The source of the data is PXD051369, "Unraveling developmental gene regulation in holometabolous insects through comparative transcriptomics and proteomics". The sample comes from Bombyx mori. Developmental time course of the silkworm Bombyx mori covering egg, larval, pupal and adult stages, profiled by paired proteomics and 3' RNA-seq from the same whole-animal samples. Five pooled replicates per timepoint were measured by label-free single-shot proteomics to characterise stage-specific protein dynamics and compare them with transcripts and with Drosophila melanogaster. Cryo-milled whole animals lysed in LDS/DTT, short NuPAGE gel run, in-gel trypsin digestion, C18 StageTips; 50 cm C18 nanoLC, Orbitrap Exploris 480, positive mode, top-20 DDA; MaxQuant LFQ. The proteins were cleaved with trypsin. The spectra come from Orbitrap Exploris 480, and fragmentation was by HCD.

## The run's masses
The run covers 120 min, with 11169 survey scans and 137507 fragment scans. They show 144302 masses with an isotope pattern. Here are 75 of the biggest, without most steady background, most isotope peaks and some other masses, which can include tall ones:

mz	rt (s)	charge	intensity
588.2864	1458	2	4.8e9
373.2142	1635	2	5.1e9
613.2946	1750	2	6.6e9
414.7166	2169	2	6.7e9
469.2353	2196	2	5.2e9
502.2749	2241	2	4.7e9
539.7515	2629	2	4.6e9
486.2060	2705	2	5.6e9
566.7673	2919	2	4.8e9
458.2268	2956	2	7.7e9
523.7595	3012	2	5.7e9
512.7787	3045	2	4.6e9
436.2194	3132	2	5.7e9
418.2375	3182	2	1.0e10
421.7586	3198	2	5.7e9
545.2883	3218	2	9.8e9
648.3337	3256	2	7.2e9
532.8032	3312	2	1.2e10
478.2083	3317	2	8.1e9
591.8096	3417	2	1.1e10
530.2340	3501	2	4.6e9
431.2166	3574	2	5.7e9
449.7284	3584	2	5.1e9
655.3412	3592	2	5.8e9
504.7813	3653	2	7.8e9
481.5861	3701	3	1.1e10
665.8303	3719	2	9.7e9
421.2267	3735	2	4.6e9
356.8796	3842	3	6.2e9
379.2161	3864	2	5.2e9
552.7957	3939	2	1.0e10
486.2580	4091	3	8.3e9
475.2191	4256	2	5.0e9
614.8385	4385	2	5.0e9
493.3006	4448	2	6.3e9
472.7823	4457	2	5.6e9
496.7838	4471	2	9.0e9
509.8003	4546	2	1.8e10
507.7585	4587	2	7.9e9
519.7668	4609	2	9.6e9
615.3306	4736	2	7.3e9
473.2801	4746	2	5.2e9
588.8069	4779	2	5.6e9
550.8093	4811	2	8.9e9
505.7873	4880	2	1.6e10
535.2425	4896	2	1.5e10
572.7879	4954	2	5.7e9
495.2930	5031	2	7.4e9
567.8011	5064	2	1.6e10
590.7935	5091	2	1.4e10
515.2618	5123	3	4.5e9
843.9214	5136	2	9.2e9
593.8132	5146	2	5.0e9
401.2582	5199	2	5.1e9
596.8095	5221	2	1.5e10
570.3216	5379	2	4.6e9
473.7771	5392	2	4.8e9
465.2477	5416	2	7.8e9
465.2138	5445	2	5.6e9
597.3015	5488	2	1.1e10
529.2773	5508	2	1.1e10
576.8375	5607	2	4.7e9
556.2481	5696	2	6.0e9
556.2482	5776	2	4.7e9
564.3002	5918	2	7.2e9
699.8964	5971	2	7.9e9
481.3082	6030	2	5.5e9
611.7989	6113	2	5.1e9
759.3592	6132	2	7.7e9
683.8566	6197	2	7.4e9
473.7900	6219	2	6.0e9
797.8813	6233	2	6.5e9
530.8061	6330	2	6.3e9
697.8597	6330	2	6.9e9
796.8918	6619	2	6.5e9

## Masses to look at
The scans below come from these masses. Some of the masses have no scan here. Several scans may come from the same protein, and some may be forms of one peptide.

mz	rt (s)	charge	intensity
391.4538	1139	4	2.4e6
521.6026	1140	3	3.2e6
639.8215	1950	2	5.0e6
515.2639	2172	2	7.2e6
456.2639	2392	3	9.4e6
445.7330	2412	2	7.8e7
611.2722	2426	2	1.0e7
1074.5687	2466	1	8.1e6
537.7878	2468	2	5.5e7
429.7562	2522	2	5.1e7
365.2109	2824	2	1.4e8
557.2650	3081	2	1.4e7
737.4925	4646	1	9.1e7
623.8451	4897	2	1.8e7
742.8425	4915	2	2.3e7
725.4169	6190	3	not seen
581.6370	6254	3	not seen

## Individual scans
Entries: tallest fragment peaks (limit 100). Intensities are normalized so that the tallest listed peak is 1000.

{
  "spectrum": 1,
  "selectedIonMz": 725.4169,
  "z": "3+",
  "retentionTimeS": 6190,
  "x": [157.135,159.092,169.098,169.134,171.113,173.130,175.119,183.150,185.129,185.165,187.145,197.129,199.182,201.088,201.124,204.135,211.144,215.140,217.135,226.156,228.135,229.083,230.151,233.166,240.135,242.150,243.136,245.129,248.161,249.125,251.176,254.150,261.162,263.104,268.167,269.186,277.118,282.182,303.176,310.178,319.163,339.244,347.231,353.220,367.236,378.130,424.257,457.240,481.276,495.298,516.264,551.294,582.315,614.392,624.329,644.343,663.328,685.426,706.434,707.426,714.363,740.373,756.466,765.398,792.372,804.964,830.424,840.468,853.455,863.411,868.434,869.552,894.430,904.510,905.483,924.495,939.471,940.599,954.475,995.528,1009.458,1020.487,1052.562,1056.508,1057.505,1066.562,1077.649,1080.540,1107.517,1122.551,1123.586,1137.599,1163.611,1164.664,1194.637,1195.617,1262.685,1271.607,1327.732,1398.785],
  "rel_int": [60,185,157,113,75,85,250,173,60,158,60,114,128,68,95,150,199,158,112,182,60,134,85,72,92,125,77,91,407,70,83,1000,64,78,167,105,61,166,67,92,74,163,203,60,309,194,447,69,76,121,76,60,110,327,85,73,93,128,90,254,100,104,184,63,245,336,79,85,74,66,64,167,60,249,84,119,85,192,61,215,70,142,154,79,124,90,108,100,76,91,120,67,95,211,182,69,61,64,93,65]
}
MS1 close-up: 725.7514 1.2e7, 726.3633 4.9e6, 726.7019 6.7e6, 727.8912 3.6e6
First choice: unassigned

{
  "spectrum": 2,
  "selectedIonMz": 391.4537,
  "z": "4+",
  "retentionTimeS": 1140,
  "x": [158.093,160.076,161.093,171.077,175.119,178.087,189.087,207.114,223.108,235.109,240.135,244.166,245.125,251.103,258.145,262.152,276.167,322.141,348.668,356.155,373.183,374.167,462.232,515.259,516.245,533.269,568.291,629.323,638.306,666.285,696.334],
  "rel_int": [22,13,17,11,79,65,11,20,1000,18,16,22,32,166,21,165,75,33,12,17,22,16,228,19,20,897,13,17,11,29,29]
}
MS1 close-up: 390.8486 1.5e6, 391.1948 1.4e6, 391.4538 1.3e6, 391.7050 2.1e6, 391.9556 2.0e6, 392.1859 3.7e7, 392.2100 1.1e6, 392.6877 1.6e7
First choice: VSTEEKQEEVKEK
Match confidence: 0.60
Annotation: y2-H2O = 258.145; y10-H2O 2+ = 629.323

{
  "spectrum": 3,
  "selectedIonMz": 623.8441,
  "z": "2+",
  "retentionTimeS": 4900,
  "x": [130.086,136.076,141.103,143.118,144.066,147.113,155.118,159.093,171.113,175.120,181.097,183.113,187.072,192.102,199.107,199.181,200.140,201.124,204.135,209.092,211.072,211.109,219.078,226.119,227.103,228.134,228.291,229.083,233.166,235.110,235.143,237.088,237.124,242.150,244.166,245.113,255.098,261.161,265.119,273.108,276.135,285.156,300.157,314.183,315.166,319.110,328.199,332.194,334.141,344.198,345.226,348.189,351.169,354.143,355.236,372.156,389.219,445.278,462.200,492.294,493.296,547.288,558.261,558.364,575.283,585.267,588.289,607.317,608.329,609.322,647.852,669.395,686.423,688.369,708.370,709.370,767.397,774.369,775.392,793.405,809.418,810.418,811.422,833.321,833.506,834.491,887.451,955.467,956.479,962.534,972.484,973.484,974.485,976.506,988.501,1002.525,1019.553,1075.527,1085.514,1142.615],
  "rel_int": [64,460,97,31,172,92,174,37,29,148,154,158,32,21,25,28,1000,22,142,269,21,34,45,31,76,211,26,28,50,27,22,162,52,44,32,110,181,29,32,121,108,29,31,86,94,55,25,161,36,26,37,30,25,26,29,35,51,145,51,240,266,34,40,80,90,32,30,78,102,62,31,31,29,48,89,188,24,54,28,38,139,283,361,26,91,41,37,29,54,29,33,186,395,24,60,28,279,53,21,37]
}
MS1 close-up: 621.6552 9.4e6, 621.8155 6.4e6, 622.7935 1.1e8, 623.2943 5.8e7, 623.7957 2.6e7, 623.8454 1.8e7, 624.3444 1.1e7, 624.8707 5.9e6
First choice: NIGEFQLIQGK
Match confidence: 0.99
Annotation: y1-NH3 = 130.086; y1 = 147.113; a2 = 200.140; y2 = 204.135; b2-NH3 = 211.109; b2 = 228.134; b3 = 285.156; internal-IGE = 300.157; y3-H2O = 314.183; y3-NH3 = 315.166; y3 = 332.194; internal-GEF = 334.141; internal-QLI = 355.236; internal-FQL = 389.219; y4 = 445.278; internal-GEFQ = 462.200; y5 = 558.364; y6-NH3 = 669.395; y6 = 686.423; y8 = 962.534; y9-NH3 = 1002.525; y9 = 1019.553

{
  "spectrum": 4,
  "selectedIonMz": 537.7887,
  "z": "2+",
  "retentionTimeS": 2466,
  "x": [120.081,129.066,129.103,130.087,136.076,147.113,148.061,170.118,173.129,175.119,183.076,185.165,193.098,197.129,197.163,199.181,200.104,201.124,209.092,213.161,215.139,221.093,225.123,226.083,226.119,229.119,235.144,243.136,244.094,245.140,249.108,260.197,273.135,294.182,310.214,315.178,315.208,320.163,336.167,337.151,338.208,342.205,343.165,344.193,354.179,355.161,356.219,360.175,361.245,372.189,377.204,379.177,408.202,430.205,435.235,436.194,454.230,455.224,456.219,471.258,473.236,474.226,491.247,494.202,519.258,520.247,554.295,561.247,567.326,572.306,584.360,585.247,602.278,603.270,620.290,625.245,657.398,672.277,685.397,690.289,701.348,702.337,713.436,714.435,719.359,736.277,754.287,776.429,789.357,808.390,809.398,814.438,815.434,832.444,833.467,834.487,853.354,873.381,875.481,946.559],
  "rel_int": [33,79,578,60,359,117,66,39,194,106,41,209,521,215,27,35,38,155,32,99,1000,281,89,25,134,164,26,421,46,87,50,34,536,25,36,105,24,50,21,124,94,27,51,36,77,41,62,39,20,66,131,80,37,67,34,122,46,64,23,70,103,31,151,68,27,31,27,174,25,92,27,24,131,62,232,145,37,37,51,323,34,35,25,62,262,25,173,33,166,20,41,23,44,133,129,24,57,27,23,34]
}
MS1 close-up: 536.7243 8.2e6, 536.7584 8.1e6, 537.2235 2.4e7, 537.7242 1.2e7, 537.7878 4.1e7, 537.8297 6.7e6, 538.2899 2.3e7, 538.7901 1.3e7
First choice: EIIVENKTE
Match confidence: 0.99
Annotation: y1 = 148.061; a2 = 215.139; b2-H2O = 225.123; b2 = 243.136; y2 = 249.108; b3-H2O = 338.208; internal-IVE = 342.205; internal-VEN = 343.165; internal-NKT = 344.193; internal-ENK-H2O = 354.179; b3 = 356.219; internal-ENK = 372.189; y3 = 377.204; internal-VENK = 471.258; y4-H2O = 473.236; y4 = 491.247; y5-H2O = 602.278; y5-NH3 = 603.270; y5 = 620.290; y6-H2O = 701.348; y6-NH3 = 702.337; y6 = 719.359; y7-H2O = 814.438; y7 = 832.444

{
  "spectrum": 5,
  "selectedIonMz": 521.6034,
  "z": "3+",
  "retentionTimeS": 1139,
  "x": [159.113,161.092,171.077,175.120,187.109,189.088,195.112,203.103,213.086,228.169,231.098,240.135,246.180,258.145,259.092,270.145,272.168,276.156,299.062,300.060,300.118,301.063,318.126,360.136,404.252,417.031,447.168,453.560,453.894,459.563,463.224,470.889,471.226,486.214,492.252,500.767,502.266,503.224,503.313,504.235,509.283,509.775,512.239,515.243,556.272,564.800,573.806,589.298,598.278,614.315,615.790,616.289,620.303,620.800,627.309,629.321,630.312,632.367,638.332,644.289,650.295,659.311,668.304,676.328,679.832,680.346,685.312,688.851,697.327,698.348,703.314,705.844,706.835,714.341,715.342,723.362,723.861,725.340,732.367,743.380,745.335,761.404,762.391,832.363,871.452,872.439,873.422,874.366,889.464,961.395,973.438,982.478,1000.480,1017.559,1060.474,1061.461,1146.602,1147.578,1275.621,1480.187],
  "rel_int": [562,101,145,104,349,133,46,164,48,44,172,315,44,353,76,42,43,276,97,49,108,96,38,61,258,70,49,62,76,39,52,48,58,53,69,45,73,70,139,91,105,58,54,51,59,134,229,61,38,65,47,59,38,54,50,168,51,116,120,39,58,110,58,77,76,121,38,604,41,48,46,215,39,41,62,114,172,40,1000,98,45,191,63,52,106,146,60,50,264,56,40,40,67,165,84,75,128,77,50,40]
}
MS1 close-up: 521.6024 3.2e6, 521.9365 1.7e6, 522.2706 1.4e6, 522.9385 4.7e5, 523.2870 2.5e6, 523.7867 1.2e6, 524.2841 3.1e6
First choice: VSTEEKQEEVKEK
Match confidence: 0.99
Annotation: a2 = 159.113; internal-ST-CO = 161.092; internal-ST-H2O = 171.077; b2 = 187.109; internal-ST = 189.088; internal-TE-CO = 203.103; internal-TE-H2O = 213.086; internal-VK = 228.169; internal-TE = 231.098; y2-H2O = 258.145; internal-EE = 259.092; b3-H2O = 270.145; y2 = 276.156; y3 = 404.252; y8-NH3 2+ = 500.767; y8 2+ = 509.283; y9-H2O 2+ = 564.800; y9 2+ = 573.806; y10-H2O 2+ = 629.321; y5 = 632.367; y10 2+ = 638.332; y11 2+ = 688.851; y12-H2O 2+ = 723.362; y12-H2O 2+ isotope = 723.861; y12 2+ = 732.367; y6 = 761.404; y7-H2O = 871.452; y7-NH3 = 872.439; y7 = 889.464; y8 = 1017.559; b9 = 1060.474; y9 = 1146.602

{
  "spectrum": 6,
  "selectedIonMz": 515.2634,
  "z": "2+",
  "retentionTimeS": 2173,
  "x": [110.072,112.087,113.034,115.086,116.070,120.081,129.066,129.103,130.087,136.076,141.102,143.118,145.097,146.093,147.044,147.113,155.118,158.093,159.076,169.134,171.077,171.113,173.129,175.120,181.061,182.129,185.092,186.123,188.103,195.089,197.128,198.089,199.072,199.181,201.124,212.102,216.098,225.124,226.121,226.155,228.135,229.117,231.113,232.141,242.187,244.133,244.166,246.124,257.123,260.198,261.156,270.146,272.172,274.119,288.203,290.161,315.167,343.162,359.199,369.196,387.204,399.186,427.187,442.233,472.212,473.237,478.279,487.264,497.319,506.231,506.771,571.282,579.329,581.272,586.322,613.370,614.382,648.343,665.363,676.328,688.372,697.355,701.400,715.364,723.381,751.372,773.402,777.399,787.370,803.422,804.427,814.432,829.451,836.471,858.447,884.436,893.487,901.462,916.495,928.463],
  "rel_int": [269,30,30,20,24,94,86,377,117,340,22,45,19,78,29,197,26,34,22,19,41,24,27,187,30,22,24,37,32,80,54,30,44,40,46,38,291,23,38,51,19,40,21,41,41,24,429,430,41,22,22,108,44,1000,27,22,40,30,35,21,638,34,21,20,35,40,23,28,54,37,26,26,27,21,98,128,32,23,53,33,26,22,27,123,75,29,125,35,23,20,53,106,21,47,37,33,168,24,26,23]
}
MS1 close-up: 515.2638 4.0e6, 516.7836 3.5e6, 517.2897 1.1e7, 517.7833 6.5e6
First choice: TNVEINDPK
Match confidence: 0.99
Annotation: y1-H2O = 129.103; y1-NH3 = 130.087; y1 = 147.113; a2 = 188.103; b2-H2O = 198.089; b2-NH3 = 199.072; b2 = 216.098; y2-H2O = 226.155; y2 = 244.166; b3 = 315.167; internal-NVE = 343.162; b4-NH3 = 427.187; y4 = 473.237; y5 = 586.322; y6-H2O = 697.355; y6 = 715.364; y7 = 814.432

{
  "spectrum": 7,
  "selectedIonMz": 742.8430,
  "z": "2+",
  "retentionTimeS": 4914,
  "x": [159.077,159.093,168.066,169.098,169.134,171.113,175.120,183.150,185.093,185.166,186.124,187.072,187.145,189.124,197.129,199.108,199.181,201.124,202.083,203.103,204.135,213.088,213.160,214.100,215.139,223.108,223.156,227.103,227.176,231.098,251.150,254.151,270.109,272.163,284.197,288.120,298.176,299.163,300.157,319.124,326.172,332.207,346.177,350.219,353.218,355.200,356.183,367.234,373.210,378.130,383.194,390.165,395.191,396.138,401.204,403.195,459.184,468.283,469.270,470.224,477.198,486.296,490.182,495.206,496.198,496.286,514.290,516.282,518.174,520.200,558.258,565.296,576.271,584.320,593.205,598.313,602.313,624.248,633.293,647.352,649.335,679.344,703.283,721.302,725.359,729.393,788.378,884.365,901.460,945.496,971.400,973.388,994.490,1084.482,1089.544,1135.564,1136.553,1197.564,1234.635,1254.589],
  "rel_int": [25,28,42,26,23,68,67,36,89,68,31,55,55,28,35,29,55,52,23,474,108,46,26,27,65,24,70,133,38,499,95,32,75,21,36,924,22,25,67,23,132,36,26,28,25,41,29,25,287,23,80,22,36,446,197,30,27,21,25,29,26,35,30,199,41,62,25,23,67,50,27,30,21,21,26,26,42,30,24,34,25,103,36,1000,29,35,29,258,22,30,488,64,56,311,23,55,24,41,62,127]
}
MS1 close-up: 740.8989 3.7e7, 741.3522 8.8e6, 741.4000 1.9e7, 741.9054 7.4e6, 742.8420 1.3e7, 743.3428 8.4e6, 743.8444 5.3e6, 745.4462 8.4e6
First choice: unassigned

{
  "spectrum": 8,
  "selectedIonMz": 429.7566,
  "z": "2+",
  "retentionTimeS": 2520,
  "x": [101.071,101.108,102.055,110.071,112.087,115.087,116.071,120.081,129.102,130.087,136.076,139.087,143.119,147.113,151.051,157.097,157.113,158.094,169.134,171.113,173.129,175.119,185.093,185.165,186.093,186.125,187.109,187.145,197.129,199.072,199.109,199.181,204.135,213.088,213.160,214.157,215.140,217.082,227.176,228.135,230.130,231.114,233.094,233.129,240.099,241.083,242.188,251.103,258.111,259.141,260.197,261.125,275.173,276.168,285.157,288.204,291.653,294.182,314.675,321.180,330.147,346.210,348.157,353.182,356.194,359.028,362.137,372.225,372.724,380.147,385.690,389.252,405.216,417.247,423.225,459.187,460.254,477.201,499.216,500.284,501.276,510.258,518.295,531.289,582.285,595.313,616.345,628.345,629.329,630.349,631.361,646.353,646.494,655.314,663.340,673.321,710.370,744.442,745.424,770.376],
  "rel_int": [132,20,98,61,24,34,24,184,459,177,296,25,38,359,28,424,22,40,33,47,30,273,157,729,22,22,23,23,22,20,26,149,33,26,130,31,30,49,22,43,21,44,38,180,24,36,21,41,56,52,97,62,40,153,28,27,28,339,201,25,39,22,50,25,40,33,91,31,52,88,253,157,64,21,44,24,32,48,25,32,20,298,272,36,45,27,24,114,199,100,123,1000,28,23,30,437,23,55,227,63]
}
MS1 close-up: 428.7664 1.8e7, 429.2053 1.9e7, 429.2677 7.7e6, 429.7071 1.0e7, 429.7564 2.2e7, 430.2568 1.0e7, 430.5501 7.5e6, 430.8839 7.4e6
First choice: LVQELTR
Match confidence: 0.95
Annotation: immonium Q = 101.071; immonium E = 102.055; immonium R-NH3 = 112.087; y1-NH3 = 158.094; y1 = 175.119; a2 = 185.165; b2 = 213.160; y2-NH3 = 259.141; y2 = 276.168; y5-H2O 2+ = 314.675; y3-NH3 = 372.225; y3 = 389.252; y4-H2O = 500.284; y4 = 518.295; y5-H2O = 628.345; y5-NH3 = 629.329; y5 = 646.353; y6 = 745.424

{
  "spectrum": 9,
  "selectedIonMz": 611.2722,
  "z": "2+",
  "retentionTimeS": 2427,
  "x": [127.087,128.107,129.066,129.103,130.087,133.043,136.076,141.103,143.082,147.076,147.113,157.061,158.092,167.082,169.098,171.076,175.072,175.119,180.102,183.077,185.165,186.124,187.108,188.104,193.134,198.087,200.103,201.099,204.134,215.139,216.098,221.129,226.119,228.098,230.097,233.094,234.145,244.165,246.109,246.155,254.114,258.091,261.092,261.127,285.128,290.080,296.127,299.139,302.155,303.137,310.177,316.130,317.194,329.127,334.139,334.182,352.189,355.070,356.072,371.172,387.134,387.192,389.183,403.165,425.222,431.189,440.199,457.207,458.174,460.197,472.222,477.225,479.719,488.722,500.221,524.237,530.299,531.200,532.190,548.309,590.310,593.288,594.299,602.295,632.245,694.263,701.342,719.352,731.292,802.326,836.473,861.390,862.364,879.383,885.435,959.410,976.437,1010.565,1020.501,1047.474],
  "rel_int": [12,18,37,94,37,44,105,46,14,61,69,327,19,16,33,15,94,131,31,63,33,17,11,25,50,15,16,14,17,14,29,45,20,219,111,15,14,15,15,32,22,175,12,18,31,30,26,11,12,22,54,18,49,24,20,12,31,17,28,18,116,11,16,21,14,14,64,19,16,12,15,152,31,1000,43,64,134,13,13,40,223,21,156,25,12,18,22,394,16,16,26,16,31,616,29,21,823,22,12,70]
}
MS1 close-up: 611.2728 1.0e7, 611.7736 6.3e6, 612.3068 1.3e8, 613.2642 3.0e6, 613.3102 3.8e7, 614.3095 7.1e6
First choice: SSAPC[Carbamidomethyl]ELC[Carbamidomethyl]AAR
Match confidence: 0.99
Annotation: immonium C(cam) = 133.043; internal-AP-CO = 141.103; internal-AA = 143.082; a2 = 147.076; b2-H2O = 157.061; y1-NH3 = 158.092; internal-AP = 169.098; b2 = 175.072; y1 = 175.119; b3-H2O = 228.098; internal-PC[Carbamidomethyl]-CO = 230.097; b3 = 246.109; y2 = 246.155; internal-PC[Carbamidomethyl] = 258.091; internal-C[Carbamidomethyl]E = 290.080; y3 = 317.194; internal-APC[Carbamidomethyl] = 329.127; internal-PC[Carbamidomethyl]E = 387.134; internal-C[Carbamidomethyl]EL = 403.165; y7-H2O 2+ = 431.189; y7 2+ = 440.199; internal-APC[Carbamidomethyl]E = 458.174; y4-NH3 = 460.197; y4 = 477.225; y8-H2O 2+ = 479.719; y8 2+ = 488.722; internal-PC[Carbamidomethyl]EL = 500.221; y9 2+ = 524.237; y5 = 590.310; y6-H2O = 701.342; y6 = 719.352; internal-PC[Carbamidomethyl]ELC[Carbamidomethyl]A = 731.292; y7-NH3 = 862.364; y7 = 879.383; y8-NH3 = 959.410; y8 = 976.437; y9 = 1047.474

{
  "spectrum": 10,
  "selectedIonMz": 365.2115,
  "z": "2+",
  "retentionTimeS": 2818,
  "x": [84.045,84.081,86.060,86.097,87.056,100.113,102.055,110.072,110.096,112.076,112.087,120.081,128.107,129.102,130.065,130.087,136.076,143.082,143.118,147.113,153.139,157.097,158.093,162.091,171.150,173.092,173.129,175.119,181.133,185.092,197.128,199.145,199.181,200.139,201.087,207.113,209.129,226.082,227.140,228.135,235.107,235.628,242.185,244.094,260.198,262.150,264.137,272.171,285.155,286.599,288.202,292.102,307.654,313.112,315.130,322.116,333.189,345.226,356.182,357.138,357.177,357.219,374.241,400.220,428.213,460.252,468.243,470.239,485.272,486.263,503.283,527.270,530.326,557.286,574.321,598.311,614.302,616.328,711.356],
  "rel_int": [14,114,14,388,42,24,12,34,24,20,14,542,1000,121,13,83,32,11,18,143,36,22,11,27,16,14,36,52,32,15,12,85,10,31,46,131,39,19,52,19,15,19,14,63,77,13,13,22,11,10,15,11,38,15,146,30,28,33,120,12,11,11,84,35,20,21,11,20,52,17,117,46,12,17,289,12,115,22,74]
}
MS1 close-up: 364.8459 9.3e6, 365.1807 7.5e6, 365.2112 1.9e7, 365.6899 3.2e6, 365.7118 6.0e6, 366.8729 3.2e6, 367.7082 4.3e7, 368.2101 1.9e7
First choice: unknown

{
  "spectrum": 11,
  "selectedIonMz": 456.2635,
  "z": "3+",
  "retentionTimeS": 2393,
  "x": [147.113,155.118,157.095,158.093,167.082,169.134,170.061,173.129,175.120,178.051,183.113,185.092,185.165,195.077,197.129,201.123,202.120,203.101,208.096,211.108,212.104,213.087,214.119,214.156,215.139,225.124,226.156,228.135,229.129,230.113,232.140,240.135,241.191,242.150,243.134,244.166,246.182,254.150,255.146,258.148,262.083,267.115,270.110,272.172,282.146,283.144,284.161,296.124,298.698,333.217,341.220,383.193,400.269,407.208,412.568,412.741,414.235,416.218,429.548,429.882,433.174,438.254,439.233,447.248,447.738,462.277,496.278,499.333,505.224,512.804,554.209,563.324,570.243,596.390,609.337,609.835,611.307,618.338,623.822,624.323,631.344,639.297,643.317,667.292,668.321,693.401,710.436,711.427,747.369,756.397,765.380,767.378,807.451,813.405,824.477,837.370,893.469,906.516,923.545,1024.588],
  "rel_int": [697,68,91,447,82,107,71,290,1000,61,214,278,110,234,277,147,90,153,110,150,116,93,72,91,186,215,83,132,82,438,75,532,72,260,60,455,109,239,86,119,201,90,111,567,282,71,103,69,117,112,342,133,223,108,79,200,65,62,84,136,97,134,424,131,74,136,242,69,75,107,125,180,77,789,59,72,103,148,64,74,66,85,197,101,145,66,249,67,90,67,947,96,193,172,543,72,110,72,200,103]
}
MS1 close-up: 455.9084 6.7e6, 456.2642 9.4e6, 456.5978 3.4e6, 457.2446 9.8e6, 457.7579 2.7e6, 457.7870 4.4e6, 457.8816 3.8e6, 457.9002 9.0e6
First choice: IQTTVNNPVKPR
Match confidence: 0.99
Annotation: y1-NH3 = 158.093; y1 = 175.120; a2 = 214.156; b2-NH3 = 225.124; b2 = 242.150; y2-NH3 = 255.146; y2 = 272.172; y5 2+ = 298.698; y3 = 400.269; y7 2+ = 412.741; internal-TTVN = 416.218; y8 2+ = 462.277; y4 = 499.333; y9 2+ = 512.804; y10 2+ = 563.324; y5 = 596.390; y6-NH3 = 693.401; y6 = 710.436; y7-NH3 = 807.451; y7 = 824.477; y8-NH3 = 906.516; y8 = 923.545; y9 = 1024.588
Probable co-eluting peptide: TQIEKPGDYSVK, charge 3, m/z 455.57; its peaks: y1 = 147.113; b2 = 230.113; y2 = 246.182; y3 = 333.217; y4 = 496.278; y5 = 611.307; y7 = 765.380; y8 = 893.469

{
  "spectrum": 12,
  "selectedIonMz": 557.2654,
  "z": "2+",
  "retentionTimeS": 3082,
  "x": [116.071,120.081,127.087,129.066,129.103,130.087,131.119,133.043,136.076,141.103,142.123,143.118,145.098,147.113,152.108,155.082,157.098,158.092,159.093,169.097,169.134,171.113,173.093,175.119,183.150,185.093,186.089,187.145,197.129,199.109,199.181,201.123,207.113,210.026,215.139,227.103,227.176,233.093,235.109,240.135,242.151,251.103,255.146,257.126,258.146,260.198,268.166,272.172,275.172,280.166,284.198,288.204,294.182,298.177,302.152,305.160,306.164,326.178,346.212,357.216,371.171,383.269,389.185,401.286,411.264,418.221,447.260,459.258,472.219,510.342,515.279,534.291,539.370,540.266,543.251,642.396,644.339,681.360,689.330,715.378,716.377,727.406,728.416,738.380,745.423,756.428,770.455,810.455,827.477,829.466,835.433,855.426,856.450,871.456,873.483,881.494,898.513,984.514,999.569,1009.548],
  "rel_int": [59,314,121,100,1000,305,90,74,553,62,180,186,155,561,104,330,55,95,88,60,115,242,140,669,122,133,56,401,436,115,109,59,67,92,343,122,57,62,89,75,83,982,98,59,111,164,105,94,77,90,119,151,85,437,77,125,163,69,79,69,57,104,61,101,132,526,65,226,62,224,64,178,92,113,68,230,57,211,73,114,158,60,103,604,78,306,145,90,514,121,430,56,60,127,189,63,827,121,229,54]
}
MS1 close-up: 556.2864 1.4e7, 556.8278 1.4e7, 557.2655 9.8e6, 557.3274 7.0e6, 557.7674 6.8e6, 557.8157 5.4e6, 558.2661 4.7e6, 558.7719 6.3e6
First choice: DYPGFSTAQK
Match confidence: 0.99
Annotation: immonium F = 120.081; y1-H2O = 129.103; y1-NH3 = 130.087; immonium Y = 136.076; y1 = 147.113; a2 = 251.103; y2-NH3 = 258.146; y2 = 275.172; internal-PGF = 302.152; y3 = 346.212; internal-PGFS = 389.185; y8 2+ = 418.221; y4 = 447.260; y5 = 534.291; y6 = 681.360; y7 = 738.380; y8 = 835.433
Probable co-eluting peptide: AVLLAGQPGTGK, charge 2, m/z 556.33; its peaks: b2 = 171.113; b3 = 284.198; y5 = 459.258; y7 = 644.339; y8 = 715.378

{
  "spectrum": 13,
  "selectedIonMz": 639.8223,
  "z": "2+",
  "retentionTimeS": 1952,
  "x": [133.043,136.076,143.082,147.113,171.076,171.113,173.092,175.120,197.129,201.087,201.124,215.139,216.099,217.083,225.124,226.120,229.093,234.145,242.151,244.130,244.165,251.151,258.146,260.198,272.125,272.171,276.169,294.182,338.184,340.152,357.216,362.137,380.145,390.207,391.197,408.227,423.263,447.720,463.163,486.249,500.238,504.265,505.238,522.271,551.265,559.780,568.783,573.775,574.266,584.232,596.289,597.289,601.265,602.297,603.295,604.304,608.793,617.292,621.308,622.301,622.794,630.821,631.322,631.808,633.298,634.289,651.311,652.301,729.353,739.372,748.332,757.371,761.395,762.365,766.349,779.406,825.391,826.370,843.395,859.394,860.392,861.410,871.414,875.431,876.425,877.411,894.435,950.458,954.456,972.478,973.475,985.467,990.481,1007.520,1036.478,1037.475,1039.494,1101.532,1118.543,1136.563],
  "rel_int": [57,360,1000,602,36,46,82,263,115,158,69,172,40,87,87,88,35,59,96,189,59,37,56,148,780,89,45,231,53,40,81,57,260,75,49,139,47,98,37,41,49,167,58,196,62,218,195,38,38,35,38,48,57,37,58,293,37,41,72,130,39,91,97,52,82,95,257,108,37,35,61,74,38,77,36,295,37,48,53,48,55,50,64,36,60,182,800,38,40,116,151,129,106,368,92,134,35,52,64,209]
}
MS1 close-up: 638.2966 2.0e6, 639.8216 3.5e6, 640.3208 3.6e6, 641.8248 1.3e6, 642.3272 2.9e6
First choice: AAEIDKENNFK
Match confidence: 0.99
Annotation: b2 = 143.082; y1 = 147.113; internal-AE-CO = 173.092; internal-AE = 201.087; internal-NN = 229.093; a3 = 244.130; internal-KE = 258.146; b3 = 272.125; y2-H2O = 276.169; y2 = 294.182; internal-IDK = 357.216; y6 2+ = 390.207; y3-NH3 = 391.197; y3 = 408.227; y7 2+ = 447.720; b5 = 500.238; y8 2+ = 504.265; y4-NH3 = 505.238; y4 = 522.271; y9-H2O 2+ = 559.780; y9 2+ = 568.783; y10 2+ = 604.304; parent-H2O 2+ = 630.821; parent-H2O 2+ isotope = 631.322; y5-H2O = 633.298; y5-NH3 = 634.289; y5 = 651.311; b7-H2O = 739.372; b7 = 757.371; y6-H2O = 761.395; y6 = 779.406; b8 = 871.414; y7-H2O = 876.425; y7-NH3 = 877.411; y7 = 894.435; b9 = 985.467; y8 = 1007.520; y9-H2O = 1118.543; y9 = 1136.563

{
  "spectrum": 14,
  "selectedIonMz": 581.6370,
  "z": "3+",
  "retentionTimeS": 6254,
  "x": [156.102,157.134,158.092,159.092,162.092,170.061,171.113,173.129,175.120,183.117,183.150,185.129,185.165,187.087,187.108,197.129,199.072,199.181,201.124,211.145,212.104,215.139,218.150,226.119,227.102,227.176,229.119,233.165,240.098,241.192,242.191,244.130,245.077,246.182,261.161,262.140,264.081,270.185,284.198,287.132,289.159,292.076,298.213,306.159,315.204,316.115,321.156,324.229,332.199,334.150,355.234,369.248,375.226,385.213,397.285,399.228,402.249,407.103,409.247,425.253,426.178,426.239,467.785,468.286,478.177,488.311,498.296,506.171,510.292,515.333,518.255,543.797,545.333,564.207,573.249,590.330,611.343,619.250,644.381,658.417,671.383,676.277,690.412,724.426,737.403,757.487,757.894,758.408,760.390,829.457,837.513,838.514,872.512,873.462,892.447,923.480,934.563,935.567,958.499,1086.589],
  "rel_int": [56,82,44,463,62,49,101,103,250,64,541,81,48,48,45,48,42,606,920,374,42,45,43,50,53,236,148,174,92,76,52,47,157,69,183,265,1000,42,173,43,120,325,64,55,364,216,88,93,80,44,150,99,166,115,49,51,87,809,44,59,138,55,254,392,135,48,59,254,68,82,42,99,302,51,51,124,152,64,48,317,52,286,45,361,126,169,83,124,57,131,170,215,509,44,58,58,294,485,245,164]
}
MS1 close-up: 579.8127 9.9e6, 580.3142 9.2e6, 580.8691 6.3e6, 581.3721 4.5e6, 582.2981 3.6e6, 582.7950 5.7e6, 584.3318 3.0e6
First choice: DIDEAIKEANELINR
Match confidence: 0.99
Annotation: y1-NH3 = 158.092; y1 = 175.120; a2 = 201.124; b2 = 229.119; y2 = 289.159; y3-NH3 = 385.213; y3 = 402.249; y4-NH3 = 498.296; y4 = 515.333; y9 2+ = 543.797; y5 = 644.381; y13 2+ = 757.894; y6 = 758.408; y7 = 829.457; y8 = 958.499; y9 = 1086.589
Probable co-eluting peptide: ILPLLTTYVK, charge 2, m/z 580.87; its peaks: b2 = 227.176; y2 = 246.182; b3 = 324.229; y3 = 409.247; y4 = 510.292; y5 = 611.343; y6 = 724.426; y7 = 837.513; y8 = 934.563

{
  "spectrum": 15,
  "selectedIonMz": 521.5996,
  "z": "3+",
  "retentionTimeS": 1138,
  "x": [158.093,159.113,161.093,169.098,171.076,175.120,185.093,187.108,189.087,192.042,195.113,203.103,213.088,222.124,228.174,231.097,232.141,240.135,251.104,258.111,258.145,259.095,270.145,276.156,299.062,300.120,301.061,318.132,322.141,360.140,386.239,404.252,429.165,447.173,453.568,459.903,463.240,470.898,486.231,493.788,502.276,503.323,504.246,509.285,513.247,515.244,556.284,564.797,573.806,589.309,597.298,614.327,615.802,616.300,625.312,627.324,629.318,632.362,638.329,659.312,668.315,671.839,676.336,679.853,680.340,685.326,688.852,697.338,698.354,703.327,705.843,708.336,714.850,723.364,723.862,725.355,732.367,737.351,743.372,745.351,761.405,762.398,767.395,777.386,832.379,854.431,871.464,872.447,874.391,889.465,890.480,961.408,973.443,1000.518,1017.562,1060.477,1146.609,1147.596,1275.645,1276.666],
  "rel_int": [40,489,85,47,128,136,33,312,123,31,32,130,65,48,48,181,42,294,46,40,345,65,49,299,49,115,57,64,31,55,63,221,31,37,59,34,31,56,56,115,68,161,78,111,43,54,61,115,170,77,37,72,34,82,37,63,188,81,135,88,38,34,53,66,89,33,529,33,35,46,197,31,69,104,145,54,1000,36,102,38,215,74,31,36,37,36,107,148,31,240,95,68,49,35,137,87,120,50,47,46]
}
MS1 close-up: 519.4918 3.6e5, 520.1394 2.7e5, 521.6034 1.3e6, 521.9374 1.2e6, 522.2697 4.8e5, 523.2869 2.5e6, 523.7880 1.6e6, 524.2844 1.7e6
Same precursor as scan 5 and at about the same time. Shared peaks include scan 5's y7, y8, y8 2+, y9, y9 2+, y10 2+, y11 2+ and y12 2+.
First choice: VSTEEKQEEVKEK
Match confidence: 0.90
Annotation: a2 = 159.113; internal-ST-CO = 161.093; b2-H2O = 169.098; internal-ST-H2O = 171.076; b2 = 187.108; internal-ST = 189.087; internal-TE-CO = 203.103; internal-TE-H2O = 213.088; internal-VK = 228.174; internal-TE = 231.097; internal-QE = 258.111; y2-H2O = 258.145; internal-EE = 259.095; b3-H2O = 270.145; y2 = 276.156; internal-STE-H2O = 300.120; internal-STE = 318.132; internal-TEE = 360.140; y3-H2O = 386.239; y3 = 404.252; internal-STEE = 447.173; y4 = 503.323; y8 2+ = 509.285; y9-H2O 2+ = 564.797; y9 2+ = 573.806; y10-H2O 2+ = 629.318; y5 = 632.362; y10 2+ = 638.329; y11-H2O 2+ = 679.853; y11-NH3 2+ = 680.340; y11 2+ = 688.852; y12-H2O 2+ = 723.364; y12-NH3 2+ = 723.862; y12 2+ = 732.367; y6 = 761.405; y7-H2O = 871.464; y7-NH3 = 872.447; y7 = 889.465; y8 = 1017.562; b9 = 1060.477; y9 = 1146.609; y10 = 1275.645

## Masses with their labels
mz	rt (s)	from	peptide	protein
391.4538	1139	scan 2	VSTEEKQEEVKEK (uncertain)	Urbain (Q17249), if the peptide is right
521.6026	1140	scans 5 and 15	VSTEEKQEEVKEK	Urbain (Q17249)
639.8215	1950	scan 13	AAEIDKENNFK	ivd
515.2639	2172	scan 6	TNVEINDPK	SHSP domain-containing protein (A0A8R2AKF0)
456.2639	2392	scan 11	IQTTVNNPVKPR	Urbain (Q17249)
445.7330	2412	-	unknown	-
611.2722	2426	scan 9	SSAPC[Carbamidomethyl]ELC[Carbamidomethyl]AAR	ATPase ASNA1 homolog (A0A8R2AV96)
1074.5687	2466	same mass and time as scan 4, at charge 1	EIIVENKTE	Urbain (Q17249)
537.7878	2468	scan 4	EIIVENKTE	Urbain (Q17249)
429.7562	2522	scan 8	LVQELTR	ATPase ASNA1 homolog (A0A8R2AV96)
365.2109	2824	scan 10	unknown	-
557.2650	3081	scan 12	DYPGFSTAQK	ivd
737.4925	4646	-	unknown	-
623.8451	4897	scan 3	NIGEFQLIQGK	ivd
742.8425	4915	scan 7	unknown	-
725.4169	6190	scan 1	unknown	-
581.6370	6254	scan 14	DIDEAIKEANELINR	SHSP domain-containing protein (A0A8R2AKF0)

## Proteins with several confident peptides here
- Scans 3, 12 and 13: 3 peptides of Isovaleryl-CoA dehydrogenase, mitochondrial (ivd, B5UB85). These scans cover residues 58-68, 223-232 and 308-318 of its 416 residues.
- Scans 4, 5, 11 and 15: 3 peptides of Urbain (100144626, Q17249). These scans cover residues 468-479 and 530-551 of its 551 residues. Scan 2 may belong here too.
- Scans 6 and 14: 2 peptides of SHSP domain-containing protein (101736748, A0A8R2AKF0). These scans cover residues 212-220 and 237-251 of its 368 residues.
- Scans 8 and 9: 2 peptides of ATPase ASNA1 homolog (101735717, A0A8R2AV96). These scans cover residues 248-254 and 271-281 of its 335 residues.